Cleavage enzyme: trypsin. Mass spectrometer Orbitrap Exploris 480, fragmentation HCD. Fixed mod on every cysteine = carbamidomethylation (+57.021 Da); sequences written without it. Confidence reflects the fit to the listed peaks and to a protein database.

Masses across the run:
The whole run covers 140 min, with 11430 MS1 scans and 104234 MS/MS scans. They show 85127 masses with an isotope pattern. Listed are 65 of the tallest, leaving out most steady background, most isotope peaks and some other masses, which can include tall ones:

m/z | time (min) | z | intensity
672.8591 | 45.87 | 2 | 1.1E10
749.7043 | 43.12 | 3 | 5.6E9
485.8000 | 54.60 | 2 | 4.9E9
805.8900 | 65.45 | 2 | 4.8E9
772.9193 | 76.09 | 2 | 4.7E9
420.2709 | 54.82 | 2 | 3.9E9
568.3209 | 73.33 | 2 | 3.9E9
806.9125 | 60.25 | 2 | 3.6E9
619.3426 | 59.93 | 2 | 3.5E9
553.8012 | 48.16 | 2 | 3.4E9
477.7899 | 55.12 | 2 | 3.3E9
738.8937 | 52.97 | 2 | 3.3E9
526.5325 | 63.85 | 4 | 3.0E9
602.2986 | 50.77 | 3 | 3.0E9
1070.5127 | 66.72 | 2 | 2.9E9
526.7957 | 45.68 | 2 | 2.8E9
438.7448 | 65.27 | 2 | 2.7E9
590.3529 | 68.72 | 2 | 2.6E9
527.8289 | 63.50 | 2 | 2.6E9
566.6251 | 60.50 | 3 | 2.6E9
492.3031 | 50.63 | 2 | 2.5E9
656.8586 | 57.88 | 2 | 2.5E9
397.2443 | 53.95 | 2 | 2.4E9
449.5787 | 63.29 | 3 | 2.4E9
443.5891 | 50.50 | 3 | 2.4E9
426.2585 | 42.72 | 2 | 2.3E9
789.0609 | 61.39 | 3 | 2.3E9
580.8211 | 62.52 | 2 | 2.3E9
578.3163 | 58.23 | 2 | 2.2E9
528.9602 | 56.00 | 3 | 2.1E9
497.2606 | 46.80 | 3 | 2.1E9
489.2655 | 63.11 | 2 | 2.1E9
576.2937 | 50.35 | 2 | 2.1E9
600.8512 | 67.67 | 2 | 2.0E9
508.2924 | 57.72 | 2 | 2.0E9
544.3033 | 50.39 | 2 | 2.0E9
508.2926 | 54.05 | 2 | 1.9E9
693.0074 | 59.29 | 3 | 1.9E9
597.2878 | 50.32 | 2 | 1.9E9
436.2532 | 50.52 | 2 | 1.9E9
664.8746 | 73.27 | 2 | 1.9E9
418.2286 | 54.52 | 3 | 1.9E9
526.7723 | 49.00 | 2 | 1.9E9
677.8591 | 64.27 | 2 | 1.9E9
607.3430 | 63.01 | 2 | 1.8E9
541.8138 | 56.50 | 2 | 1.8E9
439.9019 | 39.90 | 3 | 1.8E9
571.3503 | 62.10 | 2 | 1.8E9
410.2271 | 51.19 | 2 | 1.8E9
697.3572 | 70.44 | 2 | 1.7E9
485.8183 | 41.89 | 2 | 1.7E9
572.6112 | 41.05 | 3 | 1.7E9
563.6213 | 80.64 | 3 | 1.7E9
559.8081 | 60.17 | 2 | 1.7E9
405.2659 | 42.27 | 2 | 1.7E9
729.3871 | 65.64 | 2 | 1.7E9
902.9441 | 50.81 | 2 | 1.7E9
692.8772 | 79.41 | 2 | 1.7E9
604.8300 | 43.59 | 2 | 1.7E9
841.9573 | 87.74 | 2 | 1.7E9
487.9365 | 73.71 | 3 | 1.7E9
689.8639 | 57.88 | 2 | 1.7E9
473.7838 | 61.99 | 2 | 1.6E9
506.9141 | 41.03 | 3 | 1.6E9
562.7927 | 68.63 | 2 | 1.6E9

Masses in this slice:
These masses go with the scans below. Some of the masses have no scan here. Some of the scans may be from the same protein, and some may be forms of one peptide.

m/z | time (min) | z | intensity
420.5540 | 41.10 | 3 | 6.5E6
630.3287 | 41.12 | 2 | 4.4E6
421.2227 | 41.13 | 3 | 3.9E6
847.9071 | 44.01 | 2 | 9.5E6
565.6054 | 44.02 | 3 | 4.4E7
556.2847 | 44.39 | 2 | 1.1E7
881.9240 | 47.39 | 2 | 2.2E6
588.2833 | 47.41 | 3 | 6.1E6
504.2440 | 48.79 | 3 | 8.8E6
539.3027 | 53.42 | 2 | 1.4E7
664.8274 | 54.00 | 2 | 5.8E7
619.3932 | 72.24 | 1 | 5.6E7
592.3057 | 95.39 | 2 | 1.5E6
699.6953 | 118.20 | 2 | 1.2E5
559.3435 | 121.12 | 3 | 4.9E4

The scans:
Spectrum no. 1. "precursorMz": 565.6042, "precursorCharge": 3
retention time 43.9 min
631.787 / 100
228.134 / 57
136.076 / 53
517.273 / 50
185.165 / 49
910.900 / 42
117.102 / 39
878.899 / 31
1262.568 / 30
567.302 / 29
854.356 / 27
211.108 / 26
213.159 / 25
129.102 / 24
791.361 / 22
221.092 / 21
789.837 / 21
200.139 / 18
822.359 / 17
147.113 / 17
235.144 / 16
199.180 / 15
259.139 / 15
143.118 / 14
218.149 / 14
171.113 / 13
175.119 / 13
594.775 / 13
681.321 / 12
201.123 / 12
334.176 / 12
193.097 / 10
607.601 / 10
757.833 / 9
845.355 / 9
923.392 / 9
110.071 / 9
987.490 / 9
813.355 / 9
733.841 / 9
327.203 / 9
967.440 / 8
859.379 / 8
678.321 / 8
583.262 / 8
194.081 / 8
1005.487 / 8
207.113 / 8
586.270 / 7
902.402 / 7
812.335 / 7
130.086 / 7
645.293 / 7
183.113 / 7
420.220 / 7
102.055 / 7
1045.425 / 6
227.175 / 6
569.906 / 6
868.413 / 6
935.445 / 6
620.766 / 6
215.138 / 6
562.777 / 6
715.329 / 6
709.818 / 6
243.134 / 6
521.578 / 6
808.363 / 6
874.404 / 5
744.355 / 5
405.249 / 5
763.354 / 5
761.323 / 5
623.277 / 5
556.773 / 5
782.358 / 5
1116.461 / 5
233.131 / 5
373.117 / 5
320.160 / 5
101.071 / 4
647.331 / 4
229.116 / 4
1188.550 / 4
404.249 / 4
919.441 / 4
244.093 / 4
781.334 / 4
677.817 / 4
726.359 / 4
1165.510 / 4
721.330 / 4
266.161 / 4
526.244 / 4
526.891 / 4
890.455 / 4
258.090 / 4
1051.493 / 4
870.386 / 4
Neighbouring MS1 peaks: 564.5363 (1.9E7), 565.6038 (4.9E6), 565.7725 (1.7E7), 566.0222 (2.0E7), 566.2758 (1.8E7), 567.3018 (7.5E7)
Match: IGYVPCDKDNESVAK, confident, 99%
Peak assignments: 102.055: immonium E; 129.102: y1-H2O; 130.086: y1-NH3; 136.076: immonium Y; 143.118: a2; 147.113: y1; 171.113: b2; 200.139: y2-H2O; 201.123: y2-NH3; 218.149: y2; 320.160: internal-GYV; 334.176: b3; 373.117: internal-PCD; 404.249: y4; 583.262: y10^2; 623.277: y11-NH3^2; 631.787: y11^2; 647.331: y6; 681.321: y12^2; 744.355: y7-H2O; 782.358: y14-H2O^2; 791.361: y14^2; 890.455: y8; 1005.487: y9; 1165.510: y10; 1262.568: y11
Probably co-isolated: VQVILECTEHKDSGM[+15.9949]PGTSR (4+), giving 175.119: y1; 228.134: b2; 327.203: b3; 420.220: y4; 517.273: y5; 721.330: y7; 808.363: y8; 923.392: y9

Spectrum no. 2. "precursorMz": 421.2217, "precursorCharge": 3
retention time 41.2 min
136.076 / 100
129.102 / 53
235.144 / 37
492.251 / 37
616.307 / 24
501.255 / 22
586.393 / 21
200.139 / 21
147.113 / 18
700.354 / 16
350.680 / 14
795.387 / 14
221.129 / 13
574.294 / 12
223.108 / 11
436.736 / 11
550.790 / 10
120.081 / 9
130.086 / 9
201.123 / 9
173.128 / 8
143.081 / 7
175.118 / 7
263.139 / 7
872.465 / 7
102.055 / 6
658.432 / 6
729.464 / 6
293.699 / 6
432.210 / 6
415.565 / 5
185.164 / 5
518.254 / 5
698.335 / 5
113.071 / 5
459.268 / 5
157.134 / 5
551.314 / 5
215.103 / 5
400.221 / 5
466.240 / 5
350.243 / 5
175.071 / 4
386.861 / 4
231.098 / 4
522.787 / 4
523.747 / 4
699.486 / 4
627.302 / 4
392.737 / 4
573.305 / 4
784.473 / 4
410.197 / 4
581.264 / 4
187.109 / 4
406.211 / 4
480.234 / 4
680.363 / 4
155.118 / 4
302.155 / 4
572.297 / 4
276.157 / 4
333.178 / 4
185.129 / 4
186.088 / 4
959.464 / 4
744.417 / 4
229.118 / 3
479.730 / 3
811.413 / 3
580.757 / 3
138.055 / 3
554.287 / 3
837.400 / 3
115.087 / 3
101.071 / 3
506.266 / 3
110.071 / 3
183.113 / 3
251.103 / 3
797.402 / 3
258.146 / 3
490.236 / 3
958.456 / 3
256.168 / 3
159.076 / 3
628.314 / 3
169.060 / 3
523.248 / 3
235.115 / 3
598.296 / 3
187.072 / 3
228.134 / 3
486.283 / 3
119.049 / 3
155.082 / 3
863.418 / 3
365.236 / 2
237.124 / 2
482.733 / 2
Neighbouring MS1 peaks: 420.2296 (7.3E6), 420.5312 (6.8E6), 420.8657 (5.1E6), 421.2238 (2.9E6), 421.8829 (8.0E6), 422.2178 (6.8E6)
Match: TFTVIAHNNSR with an M+2 precursor, tentative, 55%
Peak assignments: 110.071: immonium H; 120.081: immonium F; 175.118: y1; 221.129: a2; 406.211: y7^2; 490.236: y4; 506.266: y9^2; 627.302: y5; 698.335: y6; 811.413: y7

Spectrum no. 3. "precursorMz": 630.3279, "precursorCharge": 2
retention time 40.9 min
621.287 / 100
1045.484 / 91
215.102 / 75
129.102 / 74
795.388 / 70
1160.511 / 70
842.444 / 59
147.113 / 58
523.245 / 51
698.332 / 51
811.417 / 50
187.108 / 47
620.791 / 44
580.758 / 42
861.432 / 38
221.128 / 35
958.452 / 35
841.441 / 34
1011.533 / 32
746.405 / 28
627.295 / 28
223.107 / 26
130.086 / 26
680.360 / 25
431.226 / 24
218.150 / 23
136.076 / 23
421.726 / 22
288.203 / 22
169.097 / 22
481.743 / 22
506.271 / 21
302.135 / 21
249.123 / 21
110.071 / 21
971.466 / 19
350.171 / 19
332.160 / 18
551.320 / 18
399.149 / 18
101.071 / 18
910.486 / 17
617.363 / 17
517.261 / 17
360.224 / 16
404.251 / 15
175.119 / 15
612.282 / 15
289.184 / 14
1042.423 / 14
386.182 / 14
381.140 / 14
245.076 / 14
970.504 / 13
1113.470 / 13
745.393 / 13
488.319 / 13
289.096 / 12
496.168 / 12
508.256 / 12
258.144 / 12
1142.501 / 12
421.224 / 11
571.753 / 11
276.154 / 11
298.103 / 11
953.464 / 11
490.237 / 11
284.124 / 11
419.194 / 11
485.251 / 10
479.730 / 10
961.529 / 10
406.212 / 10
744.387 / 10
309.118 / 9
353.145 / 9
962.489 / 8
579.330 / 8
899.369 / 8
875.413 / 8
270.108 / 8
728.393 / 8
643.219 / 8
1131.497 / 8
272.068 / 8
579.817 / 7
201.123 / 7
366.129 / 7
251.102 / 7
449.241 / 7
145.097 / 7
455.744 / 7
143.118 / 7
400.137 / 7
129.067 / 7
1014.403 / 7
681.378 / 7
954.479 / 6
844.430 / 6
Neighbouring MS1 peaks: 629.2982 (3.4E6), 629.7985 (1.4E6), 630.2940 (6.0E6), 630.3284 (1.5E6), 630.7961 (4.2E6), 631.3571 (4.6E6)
Match: TFTVIAHNNSR, confident, 99%
Peak assignments: 110.071: immonium H; 175.119: y1; 221.128: a2; 249.123: b2; 332.160: b3-H2O; 350.171: b3; 406.212: y7^2; 431.226: b4-H2O; 449.241: b4; 455.744: y8^2; 490.237: y4; 506.271: y9^2; 627.295: y5; 698.332: y6; 811.417: y7; 910.486: y8; 1011.533: y9
Probably co-isolated: VDSYDEFKEK (2+), giving 147.113: y1; 215.102: b2; 276.154: y2; 302.135: b3; 404.251: y3; 551.320: y4; 680.360: y5; 795.388: y6; 958.452: y7; 1045.484: y8; 1113.470: b9; 1160.511: y9

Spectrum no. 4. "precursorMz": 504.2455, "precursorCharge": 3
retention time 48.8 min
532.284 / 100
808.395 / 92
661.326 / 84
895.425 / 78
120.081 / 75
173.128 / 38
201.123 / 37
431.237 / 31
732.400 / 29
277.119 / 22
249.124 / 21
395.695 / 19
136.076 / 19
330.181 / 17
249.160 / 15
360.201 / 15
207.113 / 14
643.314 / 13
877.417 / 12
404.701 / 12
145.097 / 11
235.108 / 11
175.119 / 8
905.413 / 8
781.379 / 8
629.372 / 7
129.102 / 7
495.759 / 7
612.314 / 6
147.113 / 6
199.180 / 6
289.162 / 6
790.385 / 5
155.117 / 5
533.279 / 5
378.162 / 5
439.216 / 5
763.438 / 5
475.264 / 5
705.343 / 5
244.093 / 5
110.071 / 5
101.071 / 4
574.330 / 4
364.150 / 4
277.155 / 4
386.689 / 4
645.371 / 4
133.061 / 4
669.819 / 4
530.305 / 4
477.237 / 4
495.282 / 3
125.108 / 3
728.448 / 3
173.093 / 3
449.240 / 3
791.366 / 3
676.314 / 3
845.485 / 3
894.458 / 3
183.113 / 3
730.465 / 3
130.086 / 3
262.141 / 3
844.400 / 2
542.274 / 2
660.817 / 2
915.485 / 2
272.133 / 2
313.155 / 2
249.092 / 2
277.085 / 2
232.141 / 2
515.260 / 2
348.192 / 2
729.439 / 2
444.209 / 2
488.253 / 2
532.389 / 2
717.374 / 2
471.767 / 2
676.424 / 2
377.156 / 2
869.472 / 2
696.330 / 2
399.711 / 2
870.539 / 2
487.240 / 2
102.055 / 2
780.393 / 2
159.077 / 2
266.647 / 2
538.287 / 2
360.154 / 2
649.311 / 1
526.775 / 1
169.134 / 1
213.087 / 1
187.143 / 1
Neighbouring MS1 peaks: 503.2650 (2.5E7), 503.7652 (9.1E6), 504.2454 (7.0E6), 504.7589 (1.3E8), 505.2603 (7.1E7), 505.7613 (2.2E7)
Match: TADNGHTYIYLDK, leaning, 75%
Peak assignments: 110.071: immonium H; 129.102: y1-H2O; 130.086: y1-NH3; 136.076: immonium Y; 145.097: a2; 147.113: y1; 173.093: b2; 262.141: y2; 449.240: y7-H2O^2; 526.775: y8^2; 538.287: y4; 612.314: y10^2; 660.817: y11-H2O^2; 669.819: y11^2; 696.330: y12-H2O^2; 705.343: y12^2; 915.485: y7
Probably co-isolated: LSFETAANR (2+), giving 175.119: y1; 201.123: b2; 289.162: y2; 348.192: b3; 360.201: y3; 431.237: y4; 477.237: b4; 532.284: y5; 661.326: y6; 808.395: y7; 895.425: y8

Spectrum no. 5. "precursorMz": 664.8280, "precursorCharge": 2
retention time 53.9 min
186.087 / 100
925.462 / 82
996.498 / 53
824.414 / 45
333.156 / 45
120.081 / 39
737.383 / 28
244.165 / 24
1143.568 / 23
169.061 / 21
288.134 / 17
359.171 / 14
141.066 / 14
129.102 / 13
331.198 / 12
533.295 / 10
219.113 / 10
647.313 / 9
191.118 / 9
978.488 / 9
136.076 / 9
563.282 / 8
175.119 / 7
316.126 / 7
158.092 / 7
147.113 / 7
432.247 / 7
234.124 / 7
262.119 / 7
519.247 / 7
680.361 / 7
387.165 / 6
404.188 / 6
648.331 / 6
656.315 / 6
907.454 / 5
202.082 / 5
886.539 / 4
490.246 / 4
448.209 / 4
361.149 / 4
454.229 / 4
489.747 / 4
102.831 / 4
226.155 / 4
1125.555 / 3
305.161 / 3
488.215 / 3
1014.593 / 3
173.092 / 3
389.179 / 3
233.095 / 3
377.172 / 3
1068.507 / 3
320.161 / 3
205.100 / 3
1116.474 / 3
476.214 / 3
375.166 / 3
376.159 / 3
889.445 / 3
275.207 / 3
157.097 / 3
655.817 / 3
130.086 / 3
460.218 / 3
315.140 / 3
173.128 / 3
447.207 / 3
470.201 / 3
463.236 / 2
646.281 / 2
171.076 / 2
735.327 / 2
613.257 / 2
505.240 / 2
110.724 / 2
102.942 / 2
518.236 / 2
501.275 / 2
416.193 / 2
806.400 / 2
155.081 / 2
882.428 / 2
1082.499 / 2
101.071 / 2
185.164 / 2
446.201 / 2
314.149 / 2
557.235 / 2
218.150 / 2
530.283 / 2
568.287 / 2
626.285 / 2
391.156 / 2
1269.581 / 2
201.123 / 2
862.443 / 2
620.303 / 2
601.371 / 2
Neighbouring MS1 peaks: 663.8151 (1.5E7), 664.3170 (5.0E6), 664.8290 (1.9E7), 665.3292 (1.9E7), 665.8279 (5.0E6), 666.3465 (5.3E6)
Match: ANFATSGFTTSPK, confident, 99%
Peak assignments: 120.081: immonium F; 129.102: y1-H2O; 130.086: y1-NH3; 147.113: y1; 155.081: internal-AT-H2O; 158.092: a2; 169.061: b2-NH3; 173.092: internal-AT; 186.087: b2; 191.118: internal-FA-CO; 219.113: internal-FA; 226.155: y2-H2O; 234.124: internal-NF-CO; 244.165: y2; 262.119: internal-NF; 305.161: a3; 316.126: b3-NH3; 320.161: internal-FAT; 331.198: y3; 333.156: b3; 387.165: b4-NH3; 432.247: y4; 454.229: y9-H2O^2; 463.236: y9^2; 488.215: b5-NH3; 489.747: y10-H2O^2; 490.246: y10-H2O^2+i; 505.240: b5; 533.295: y5; 563.282: y11-H2O^2; 620.303: y12-H2O^2; 655.817: p-H2O^2; 656.315: p-NH3^2; 680.361: y6; 737.383: y7; 806.400: y8-H2O; 824.414: y8; 907.454: y9-H2O; 925.462: y9; 978.488: y10-H2O; 996.498: y10; 1125.555: y11-H2O; 1143.568: y11

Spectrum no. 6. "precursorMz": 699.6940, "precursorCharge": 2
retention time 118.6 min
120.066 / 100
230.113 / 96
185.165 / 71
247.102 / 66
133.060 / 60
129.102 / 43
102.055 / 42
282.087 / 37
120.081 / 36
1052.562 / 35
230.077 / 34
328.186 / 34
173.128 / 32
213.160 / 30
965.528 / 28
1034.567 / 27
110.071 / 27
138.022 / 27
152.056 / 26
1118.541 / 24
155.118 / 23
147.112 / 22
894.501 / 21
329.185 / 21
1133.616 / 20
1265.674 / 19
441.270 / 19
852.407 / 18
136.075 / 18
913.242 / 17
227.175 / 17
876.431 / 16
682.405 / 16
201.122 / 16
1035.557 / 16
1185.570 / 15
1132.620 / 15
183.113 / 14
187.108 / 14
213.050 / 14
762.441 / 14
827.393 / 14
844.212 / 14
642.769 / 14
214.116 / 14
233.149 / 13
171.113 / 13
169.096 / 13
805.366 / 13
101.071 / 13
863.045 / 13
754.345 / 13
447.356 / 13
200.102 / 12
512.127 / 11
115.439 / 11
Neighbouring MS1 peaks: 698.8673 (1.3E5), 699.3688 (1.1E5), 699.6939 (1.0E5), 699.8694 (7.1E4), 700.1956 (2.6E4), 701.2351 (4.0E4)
Match: no reliable match

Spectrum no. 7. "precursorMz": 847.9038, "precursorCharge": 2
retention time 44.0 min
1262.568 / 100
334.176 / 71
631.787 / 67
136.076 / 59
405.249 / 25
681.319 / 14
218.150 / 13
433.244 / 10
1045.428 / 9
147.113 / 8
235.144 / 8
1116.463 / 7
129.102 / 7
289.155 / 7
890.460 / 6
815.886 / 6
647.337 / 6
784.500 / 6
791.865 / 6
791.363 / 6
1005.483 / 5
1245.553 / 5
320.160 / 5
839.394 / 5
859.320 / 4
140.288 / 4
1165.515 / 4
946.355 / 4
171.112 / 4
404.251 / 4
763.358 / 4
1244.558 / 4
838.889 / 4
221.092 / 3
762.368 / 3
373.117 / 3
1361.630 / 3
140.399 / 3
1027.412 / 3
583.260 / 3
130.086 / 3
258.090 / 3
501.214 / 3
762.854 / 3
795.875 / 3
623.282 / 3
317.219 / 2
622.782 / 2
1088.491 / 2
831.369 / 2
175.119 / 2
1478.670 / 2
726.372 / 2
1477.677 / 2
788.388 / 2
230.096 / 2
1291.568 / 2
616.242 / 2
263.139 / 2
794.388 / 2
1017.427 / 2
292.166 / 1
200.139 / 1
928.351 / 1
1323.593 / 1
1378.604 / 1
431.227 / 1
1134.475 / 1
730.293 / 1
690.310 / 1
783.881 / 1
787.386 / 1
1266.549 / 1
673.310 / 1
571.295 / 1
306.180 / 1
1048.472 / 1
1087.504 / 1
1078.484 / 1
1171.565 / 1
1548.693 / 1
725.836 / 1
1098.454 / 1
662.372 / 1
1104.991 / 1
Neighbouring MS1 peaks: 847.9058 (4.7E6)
The same neutral mass as scan 1, at another charge and at about the same time. Recurring here: that scan's y8, y9, y10, y10^2, y11, y11^2, y12^2 and y14^2.
Match: IGYVPCDKDNESVAK, confident, 99%
Peak assignments: 129.102: y1-H2O; 130.086: y1-NH3; 136.076: immonium Y; 147.113: y1; 171.112: b2; 200.139: y2-H2O; 218.150: y2; 221.092: internal-GY; 230.096: internal-PC-CO; 235.144: internal-YV-CO; 258.090: internal-PC; 263.139: internal-YV; 306.180: a3; 317.219: y3; 320.160: internal-GYV; 334.176: b3; 373.117: internal-PCD; 404.251: y4; 405.249: a4; 433.244: b4; 501.214: internal-PCDK; 583.260: y10^2; 616.242: internal-PCDKD; 622.782: y11-H2O^2; 623.282: y11-NH3^2; 631.787: y11^2; 647.337: y6; 681.319: y12^2; 762.368: y7; 762.854: y13^2; 763.358: y13^2+i; 791.363: y14^2; 791.865: y14^2+i; 839.394: p-NH3^2; 890.460: y8; 1005.483: y9; 1048.472: b9; 1165.515: y10; 1244.558: y11-H2O; 1245.553: y11-NH3; 1262.568: y11; 1291.568: b11; 1361.630: y12; 1378.604: b12; 1477.677: b13; 1478.670: b13+i; 1548.693: b14

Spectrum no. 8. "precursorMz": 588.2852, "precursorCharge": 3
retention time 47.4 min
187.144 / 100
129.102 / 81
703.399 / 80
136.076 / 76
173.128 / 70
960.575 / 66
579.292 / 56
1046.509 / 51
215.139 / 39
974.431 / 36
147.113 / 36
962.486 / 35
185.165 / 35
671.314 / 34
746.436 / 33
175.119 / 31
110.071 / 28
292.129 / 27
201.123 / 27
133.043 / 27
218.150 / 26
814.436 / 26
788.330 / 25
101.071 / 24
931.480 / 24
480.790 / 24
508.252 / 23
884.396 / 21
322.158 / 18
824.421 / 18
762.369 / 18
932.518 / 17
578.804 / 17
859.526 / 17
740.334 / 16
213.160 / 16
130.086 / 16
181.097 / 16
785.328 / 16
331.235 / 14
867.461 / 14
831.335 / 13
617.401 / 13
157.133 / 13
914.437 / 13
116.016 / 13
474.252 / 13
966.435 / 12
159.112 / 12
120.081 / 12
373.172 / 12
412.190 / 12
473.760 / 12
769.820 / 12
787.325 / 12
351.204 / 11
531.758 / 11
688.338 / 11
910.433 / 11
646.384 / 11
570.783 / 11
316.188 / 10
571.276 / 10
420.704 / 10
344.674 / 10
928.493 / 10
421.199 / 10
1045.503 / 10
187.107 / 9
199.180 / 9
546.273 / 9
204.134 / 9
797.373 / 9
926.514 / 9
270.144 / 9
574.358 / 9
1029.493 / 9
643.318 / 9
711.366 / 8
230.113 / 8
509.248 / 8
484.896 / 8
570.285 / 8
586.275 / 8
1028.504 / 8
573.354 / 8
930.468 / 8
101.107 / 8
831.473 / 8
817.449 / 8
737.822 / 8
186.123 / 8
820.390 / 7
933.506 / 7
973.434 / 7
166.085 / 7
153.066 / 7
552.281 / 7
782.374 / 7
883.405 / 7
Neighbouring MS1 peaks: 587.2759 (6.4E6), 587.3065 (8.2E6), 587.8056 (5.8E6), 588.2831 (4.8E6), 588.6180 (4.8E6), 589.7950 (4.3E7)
Match: ALHADYCTQGSEVIAK, confident, 99%
Peak assignments: 101.071: immonium Q; 101.107: immonium K; 110.071: immonium H; 129.102: y1-H2O; 130.086: y1-NH3; 133.043: immonium C(cam); 136.076: immonium Y; 147.113: y1; 157.133: a2; 201.123: y2-NH3; 218.150: y2; 331.235: y3; 373.172: internal-GSEV; 508.252: b5; 643.318: a6; 646.384: y6; 671.314: b6; 703.399: y7; 814.436: y8-NH3; 831.335: b7; 932.518: y9

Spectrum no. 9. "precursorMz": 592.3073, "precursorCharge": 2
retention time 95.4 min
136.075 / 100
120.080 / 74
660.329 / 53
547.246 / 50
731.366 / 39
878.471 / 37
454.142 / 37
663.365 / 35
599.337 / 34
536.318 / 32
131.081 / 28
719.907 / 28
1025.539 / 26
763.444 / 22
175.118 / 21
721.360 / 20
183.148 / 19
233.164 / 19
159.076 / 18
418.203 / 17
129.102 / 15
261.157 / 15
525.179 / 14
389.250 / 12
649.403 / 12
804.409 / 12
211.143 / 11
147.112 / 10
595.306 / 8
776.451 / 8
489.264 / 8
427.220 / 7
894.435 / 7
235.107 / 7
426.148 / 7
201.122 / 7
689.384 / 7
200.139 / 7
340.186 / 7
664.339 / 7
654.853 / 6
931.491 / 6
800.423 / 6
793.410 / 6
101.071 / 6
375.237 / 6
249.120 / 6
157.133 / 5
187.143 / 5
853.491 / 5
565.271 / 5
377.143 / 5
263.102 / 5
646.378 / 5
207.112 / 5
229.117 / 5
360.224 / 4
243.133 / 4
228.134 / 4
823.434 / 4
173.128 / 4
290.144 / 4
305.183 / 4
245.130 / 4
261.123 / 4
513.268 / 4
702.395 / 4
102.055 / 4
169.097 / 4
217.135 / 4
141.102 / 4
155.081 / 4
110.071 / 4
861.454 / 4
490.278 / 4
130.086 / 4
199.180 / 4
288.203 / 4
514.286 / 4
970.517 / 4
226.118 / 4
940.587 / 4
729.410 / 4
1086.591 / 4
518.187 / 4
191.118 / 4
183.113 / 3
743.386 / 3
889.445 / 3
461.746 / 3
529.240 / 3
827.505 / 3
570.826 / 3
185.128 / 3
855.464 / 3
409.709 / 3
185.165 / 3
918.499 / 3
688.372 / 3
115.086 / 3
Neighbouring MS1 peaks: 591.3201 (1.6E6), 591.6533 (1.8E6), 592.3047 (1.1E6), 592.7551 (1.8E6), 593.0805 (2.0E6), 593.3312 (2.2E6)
Match: SAFDNLFTLR, confident, 99%
Peak assignments: 120.080: immonium F; 131.081: a2; 159.076: b2; 175.118: y1; 288.203: y2; 377.143: internal-FDN; 389.250: y3; 513.268: y8^2; 518.187: b5-NH3; 536.318: y4; 649.403: y5; 763.444: y6; 878.471: y7; 1025.539: y8
Probably co-isolated: IFPIESPAIDSIEVNK (3+), giving 147.112: y1; 261.157: b2; 360.224: y3; 489.264: y4; 689.384: y6; 804.409: y7; 855.464: b8

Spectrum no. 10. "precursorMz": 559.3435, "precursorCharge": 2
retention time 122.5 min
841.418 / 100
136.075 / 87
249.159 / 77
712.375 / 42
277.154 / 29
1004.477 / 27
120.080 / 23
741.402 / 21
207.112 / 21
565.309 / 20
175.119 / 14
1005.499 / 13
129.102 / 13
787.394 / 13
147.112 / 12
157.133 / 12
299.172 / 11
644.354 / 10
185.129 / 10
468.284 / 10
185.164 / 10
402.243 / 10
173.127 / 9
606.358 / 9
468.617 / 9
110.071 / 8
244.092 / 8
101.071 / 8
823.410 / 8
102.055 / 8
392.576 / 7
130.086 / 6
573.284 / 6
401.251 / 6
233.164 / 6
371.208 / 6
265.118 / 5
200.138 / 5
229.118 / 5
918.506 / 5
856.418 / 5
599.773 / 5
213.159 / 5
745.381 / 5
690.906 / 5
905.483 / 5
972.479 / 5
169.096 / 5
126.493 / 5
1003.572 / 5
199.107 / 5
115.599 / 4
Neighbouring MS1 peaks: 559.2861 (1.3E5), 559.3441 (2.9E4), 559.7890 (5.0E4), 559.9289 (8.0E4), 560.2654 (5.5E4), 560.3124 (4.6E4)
Match: unidentified

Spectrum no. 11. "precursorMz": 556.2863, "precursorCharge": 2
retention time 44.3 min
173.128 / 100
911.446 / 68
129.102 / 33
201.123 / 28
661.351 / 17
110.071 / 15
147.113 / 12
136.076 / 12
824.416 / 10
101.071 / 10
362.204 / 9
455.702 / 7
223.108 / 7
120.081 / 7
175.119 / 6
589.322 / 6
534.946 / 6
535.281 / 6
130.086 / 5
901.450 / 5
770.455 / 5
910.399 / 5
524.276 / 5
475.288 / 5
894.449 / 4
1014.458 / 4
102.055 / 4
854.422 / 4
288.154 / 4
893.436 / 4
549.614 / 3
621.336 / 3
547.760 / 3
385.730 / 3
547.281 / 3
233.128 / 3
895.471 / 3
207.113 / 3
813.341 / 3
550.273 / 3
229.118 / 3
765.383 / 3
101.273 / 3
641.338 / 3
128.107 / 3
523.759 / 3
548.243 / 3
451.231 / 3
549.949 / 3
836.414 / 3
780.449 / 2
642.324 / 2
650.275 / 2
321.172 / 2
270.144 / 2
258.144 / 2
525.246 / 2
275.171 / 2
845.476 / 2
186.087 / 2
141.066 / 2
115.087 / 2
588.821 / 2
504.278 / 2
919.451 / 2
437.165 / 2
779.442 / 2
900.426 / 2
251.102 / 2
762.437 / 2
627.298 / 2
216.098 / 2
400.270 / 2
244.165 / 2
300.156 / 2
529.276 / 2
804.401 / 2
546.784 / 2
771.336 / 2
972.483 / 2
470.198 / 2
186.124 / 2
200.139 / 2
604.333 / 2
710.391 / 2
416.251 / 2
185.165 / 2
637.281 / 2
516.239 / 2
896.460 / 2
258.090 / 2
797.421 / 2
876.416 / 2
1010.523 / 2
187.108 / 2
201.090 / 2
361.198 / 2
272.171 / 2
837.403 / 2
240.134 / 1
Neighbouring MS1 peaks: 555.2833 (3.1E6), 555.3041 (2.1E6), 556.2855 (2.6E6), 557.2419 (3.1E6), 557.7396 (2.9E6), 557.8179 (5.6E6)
Match: TVSYGELSQK, confident, 99%
Peak assignments: 101.071: immonium Q; 102.055: immonium E; 129.102: y1-H2O; 130.086: y1-NH3; 136.076: immonium Y; 147.113: y1; 173.128: a2; 187.108: internal-VS; 201.123: b2; 216.098: internal-SQ; 223.108: internal-SY-CO; 251.102: internal-SY; 258.144: y2-NH3; 270.144: b3-H2O; 275.171: y2; 288.154: b3; 300.156: internal-GEL; 362.204: y3; 437.165: internal-SYGE; 475.288: y4; 547.281: p-H2O^2; 604.333: y5; 637.281: b6; 661.351: y6; 824.416: y7; 837.403: b8; 893.436: y8-H2O; 911.446: y8; 1010.523: y9

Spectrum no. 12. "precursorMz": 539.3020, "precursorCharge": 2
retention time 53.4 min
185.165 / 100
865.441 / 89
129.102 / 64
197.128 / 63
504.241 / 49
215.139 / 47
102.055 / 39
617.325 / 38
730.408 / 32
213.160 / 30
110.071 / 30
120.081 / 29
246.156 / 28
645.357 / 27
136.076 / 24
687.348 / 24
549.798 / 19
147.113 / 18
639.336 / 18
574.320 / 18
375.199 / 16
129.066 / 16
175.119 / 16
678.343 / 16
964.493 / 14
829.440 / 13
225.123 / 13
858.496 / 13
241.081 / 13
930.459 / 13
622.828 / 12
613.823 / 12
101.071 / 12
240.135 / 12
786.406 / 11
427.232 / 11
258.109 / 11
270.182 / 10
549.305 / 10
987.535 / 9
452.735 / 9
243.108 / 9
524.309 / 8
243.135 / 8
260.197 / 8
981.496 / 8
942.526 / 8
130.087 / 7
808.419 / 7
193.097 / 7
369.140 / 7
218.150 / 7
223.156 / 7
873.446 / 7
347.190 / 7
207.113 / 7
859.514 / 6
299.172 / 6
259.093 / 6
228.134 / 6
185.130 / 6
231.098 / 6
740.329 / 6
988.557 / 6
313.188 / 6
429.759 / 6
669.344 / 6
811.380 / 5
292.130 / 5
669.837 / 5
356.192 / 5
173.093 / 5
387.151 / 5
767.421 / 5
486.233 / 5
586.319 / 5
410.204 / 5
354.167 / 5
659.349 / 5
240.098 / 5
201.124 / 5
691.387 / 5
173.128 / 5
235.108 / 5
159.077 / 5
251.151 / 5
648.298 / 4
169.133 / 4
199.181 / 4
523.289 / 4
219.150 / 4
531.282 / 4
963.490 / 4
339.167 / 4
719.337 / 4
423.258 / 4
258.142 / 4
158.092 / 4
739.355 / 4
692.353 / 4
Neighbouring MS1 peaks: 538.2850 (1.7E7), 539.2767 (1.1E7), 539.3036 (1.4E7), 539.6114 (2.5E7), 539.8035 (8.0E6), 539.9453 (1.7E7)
Match: LVGYAGGLEAK, confident, 99%
Peak assignments: 102.055: immonium E; 129.102: y1-H2O; 130.087: y1-NH3; 136.076: immonium Y; 147.113: y1; 185.165: a2; 201.124: y2-NH3; 213.160: b2; 218.150: y2; 228.134: internal-GGL; 270.182: b3; 292.130: internal-GYA; 299.172: internal-AGGL; 347.190: y3; 574.320: y6; 645.357: y7; 808.419: y8; 865.441: y9
Probably co-isolated: EIEEQEKLIEEAR (3+), giving 175.119: y1; 243.135: b2; 246.156: y2; 375.199: y3; 504.241: y4; 617.325: y5; 730.408: y6

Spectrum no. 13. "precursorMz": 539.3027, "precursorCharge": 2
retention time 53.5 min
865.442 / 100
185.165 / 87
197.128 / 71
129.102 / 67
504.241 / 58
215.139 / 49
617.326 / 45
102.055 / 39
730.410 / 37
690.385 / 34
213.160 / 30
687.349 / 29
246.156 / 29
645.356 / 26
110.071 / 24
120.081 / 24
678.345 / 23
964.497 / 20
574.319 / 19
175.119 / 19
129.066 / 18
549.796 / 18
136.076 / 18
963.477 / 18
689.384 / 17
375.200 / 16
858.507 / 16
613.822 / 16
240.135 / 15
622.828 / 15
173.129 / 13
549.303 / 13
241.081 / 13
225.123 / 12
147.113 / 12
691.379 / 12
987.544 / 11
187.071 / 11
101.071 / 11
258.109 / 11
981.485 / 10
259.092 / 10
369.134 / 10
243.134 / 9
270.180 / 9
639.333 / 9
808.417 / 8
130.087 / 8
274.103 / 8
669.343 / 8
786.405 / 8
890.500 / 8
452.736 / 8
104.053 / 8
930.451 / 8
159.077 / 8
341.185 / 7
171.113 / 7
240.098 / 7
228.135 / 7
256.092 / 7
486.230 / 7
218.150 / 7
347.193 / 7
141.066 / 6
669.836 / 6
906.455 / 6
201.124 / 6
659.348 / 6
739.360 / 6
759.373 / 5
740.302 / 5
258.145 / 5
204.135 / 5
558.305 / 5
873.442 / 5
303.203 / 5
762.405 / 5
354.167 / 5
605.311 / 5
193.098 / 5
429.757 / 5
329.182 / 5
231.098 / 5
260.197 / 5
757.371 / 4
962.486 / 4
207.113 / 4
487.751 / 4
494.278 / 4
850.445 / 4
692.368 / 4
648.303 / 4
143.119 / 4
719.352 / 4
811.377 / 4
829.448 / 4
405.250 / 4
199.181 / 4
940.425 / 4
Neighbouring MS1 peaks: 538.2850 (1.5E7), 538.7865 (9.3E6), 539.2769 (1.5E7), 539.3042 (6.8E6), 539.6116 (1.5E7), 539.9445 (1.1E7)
Same precursor as scan 12 and at about the same time. Shared peaks include that scan's b3, y1, y2, y3, y6, y7, y8 and y9.
Match: LVGYAGGLEAK, confident, 99%
Peak assignments: 102.055: immonium E; 129.102: y1-H2O; 130.087: y1-NH3; 136.076: immonium Y; 147.113: y1; 185.165: a2; 201.124: y2-NH3; 213.160: b2; 218.150: y2; 228.135: internal-GGL; 270.180: b3; 329.182: y3-H2O; 347.193: y3; 574.319: y6; 645.356: y7; 808.417: y8; 865.442: y9
Probably co-isolated: EIEEQEKLIEEAR (3+), giving 175.119: y1; 243.134: b2; 246.156: y2; 375.200: y3; 504.241: y4; 617.326: y5; 730.410: y6; 858.507: y7; 987.544: y8

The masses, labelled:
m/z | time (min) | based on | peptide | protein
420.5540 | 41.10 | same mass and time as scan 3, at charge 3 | TFTVIAHNNSR | Glycosyl hydrolase family 92 (A0A6N2WGP6)
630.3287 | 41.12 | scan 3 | TFTVIAHNNSR | Glycosyl hydrolase family 92 (A0A6N2WGP6)
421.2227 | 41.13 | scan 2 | TFTVIAHNNSR with an M+2 precursor (uncertain) | Glycosyl hydrolase family 92 (A0A6N2WGP6), if the peptide is right
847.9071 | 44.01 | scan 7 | IGYVPCDKDNESVAK | Glycosyl hydrolase family 92 (A0A6N2WGP6)
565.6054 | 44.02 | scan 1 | IGYVPCDKDNESVAK | Glycosyl hydrolase family 92 (A0A6N2WGP6)
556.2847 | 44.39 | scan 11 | TVSYGELSQK | Methylated-DNA--protein-cysteine methyltransferase (A0A6N2VIE1)
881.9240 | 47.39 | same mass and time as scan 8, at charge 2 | ALHADYCTQGSEVIAK | Methylated-DNA--protein-cysteine methyltransferase (A0A6N2VIE1)
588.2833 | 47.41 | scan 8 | ALHADYCTQGSEVIAK | Methylated-DNA--protein-cysteine methyltransferase (A0A6N2VIE1)
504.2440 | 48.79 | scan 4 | TADNGHTYIYLDK (uncertain) | DUF4925 domain-containing protein (A0A6N2RB83), if the peptide is right
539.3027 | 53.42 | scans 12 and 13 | LVGYAGGLEAK | Methylated-DNA--protein-cysteine methyltransferase (A0A6N2VIE1)
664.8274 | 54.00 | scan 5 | ANFATSGFTTSPK | DUF4925 domain-containing protein (A0A6N2RB83)
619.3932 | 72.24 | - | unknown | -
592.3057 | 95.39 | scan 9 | SAFDNLFTLR | DUF4925 domain-containing protein (A0A6N2RB83)
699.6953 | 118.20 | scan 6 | unknown | -
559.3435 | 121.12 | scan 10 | unknown | -

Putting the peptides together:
- Scans 1, 3 and 7: 2 peptides of Glycosyl hydrolase family 92 (BILFYP9_03468, A0A6N2WGP6, Bacteroides intestinalis). These scans cover residues 470-484 and 704-714 of its 755 residues. Scan 2 may belong here too.
- Scans 5 and 9: 2 peptides of DUF4925 domain-containing protein (BILFYP9_00531, A0A6N2RB83, Bacteroides intestinalis). These scans cover residues 139-151 and 249-258 of its 320 residues. Scan 4 may belong here too.
- Scans 8, 11, 12 and 13: 3 peptides of Methylated-DNA--protein-cysteine methyltransferase (ogt_1, A0A6N2VIE1, Bacteroides intestinalis). These scans cover residues 46-61, 104-113 and 148-158 of its 175 residues.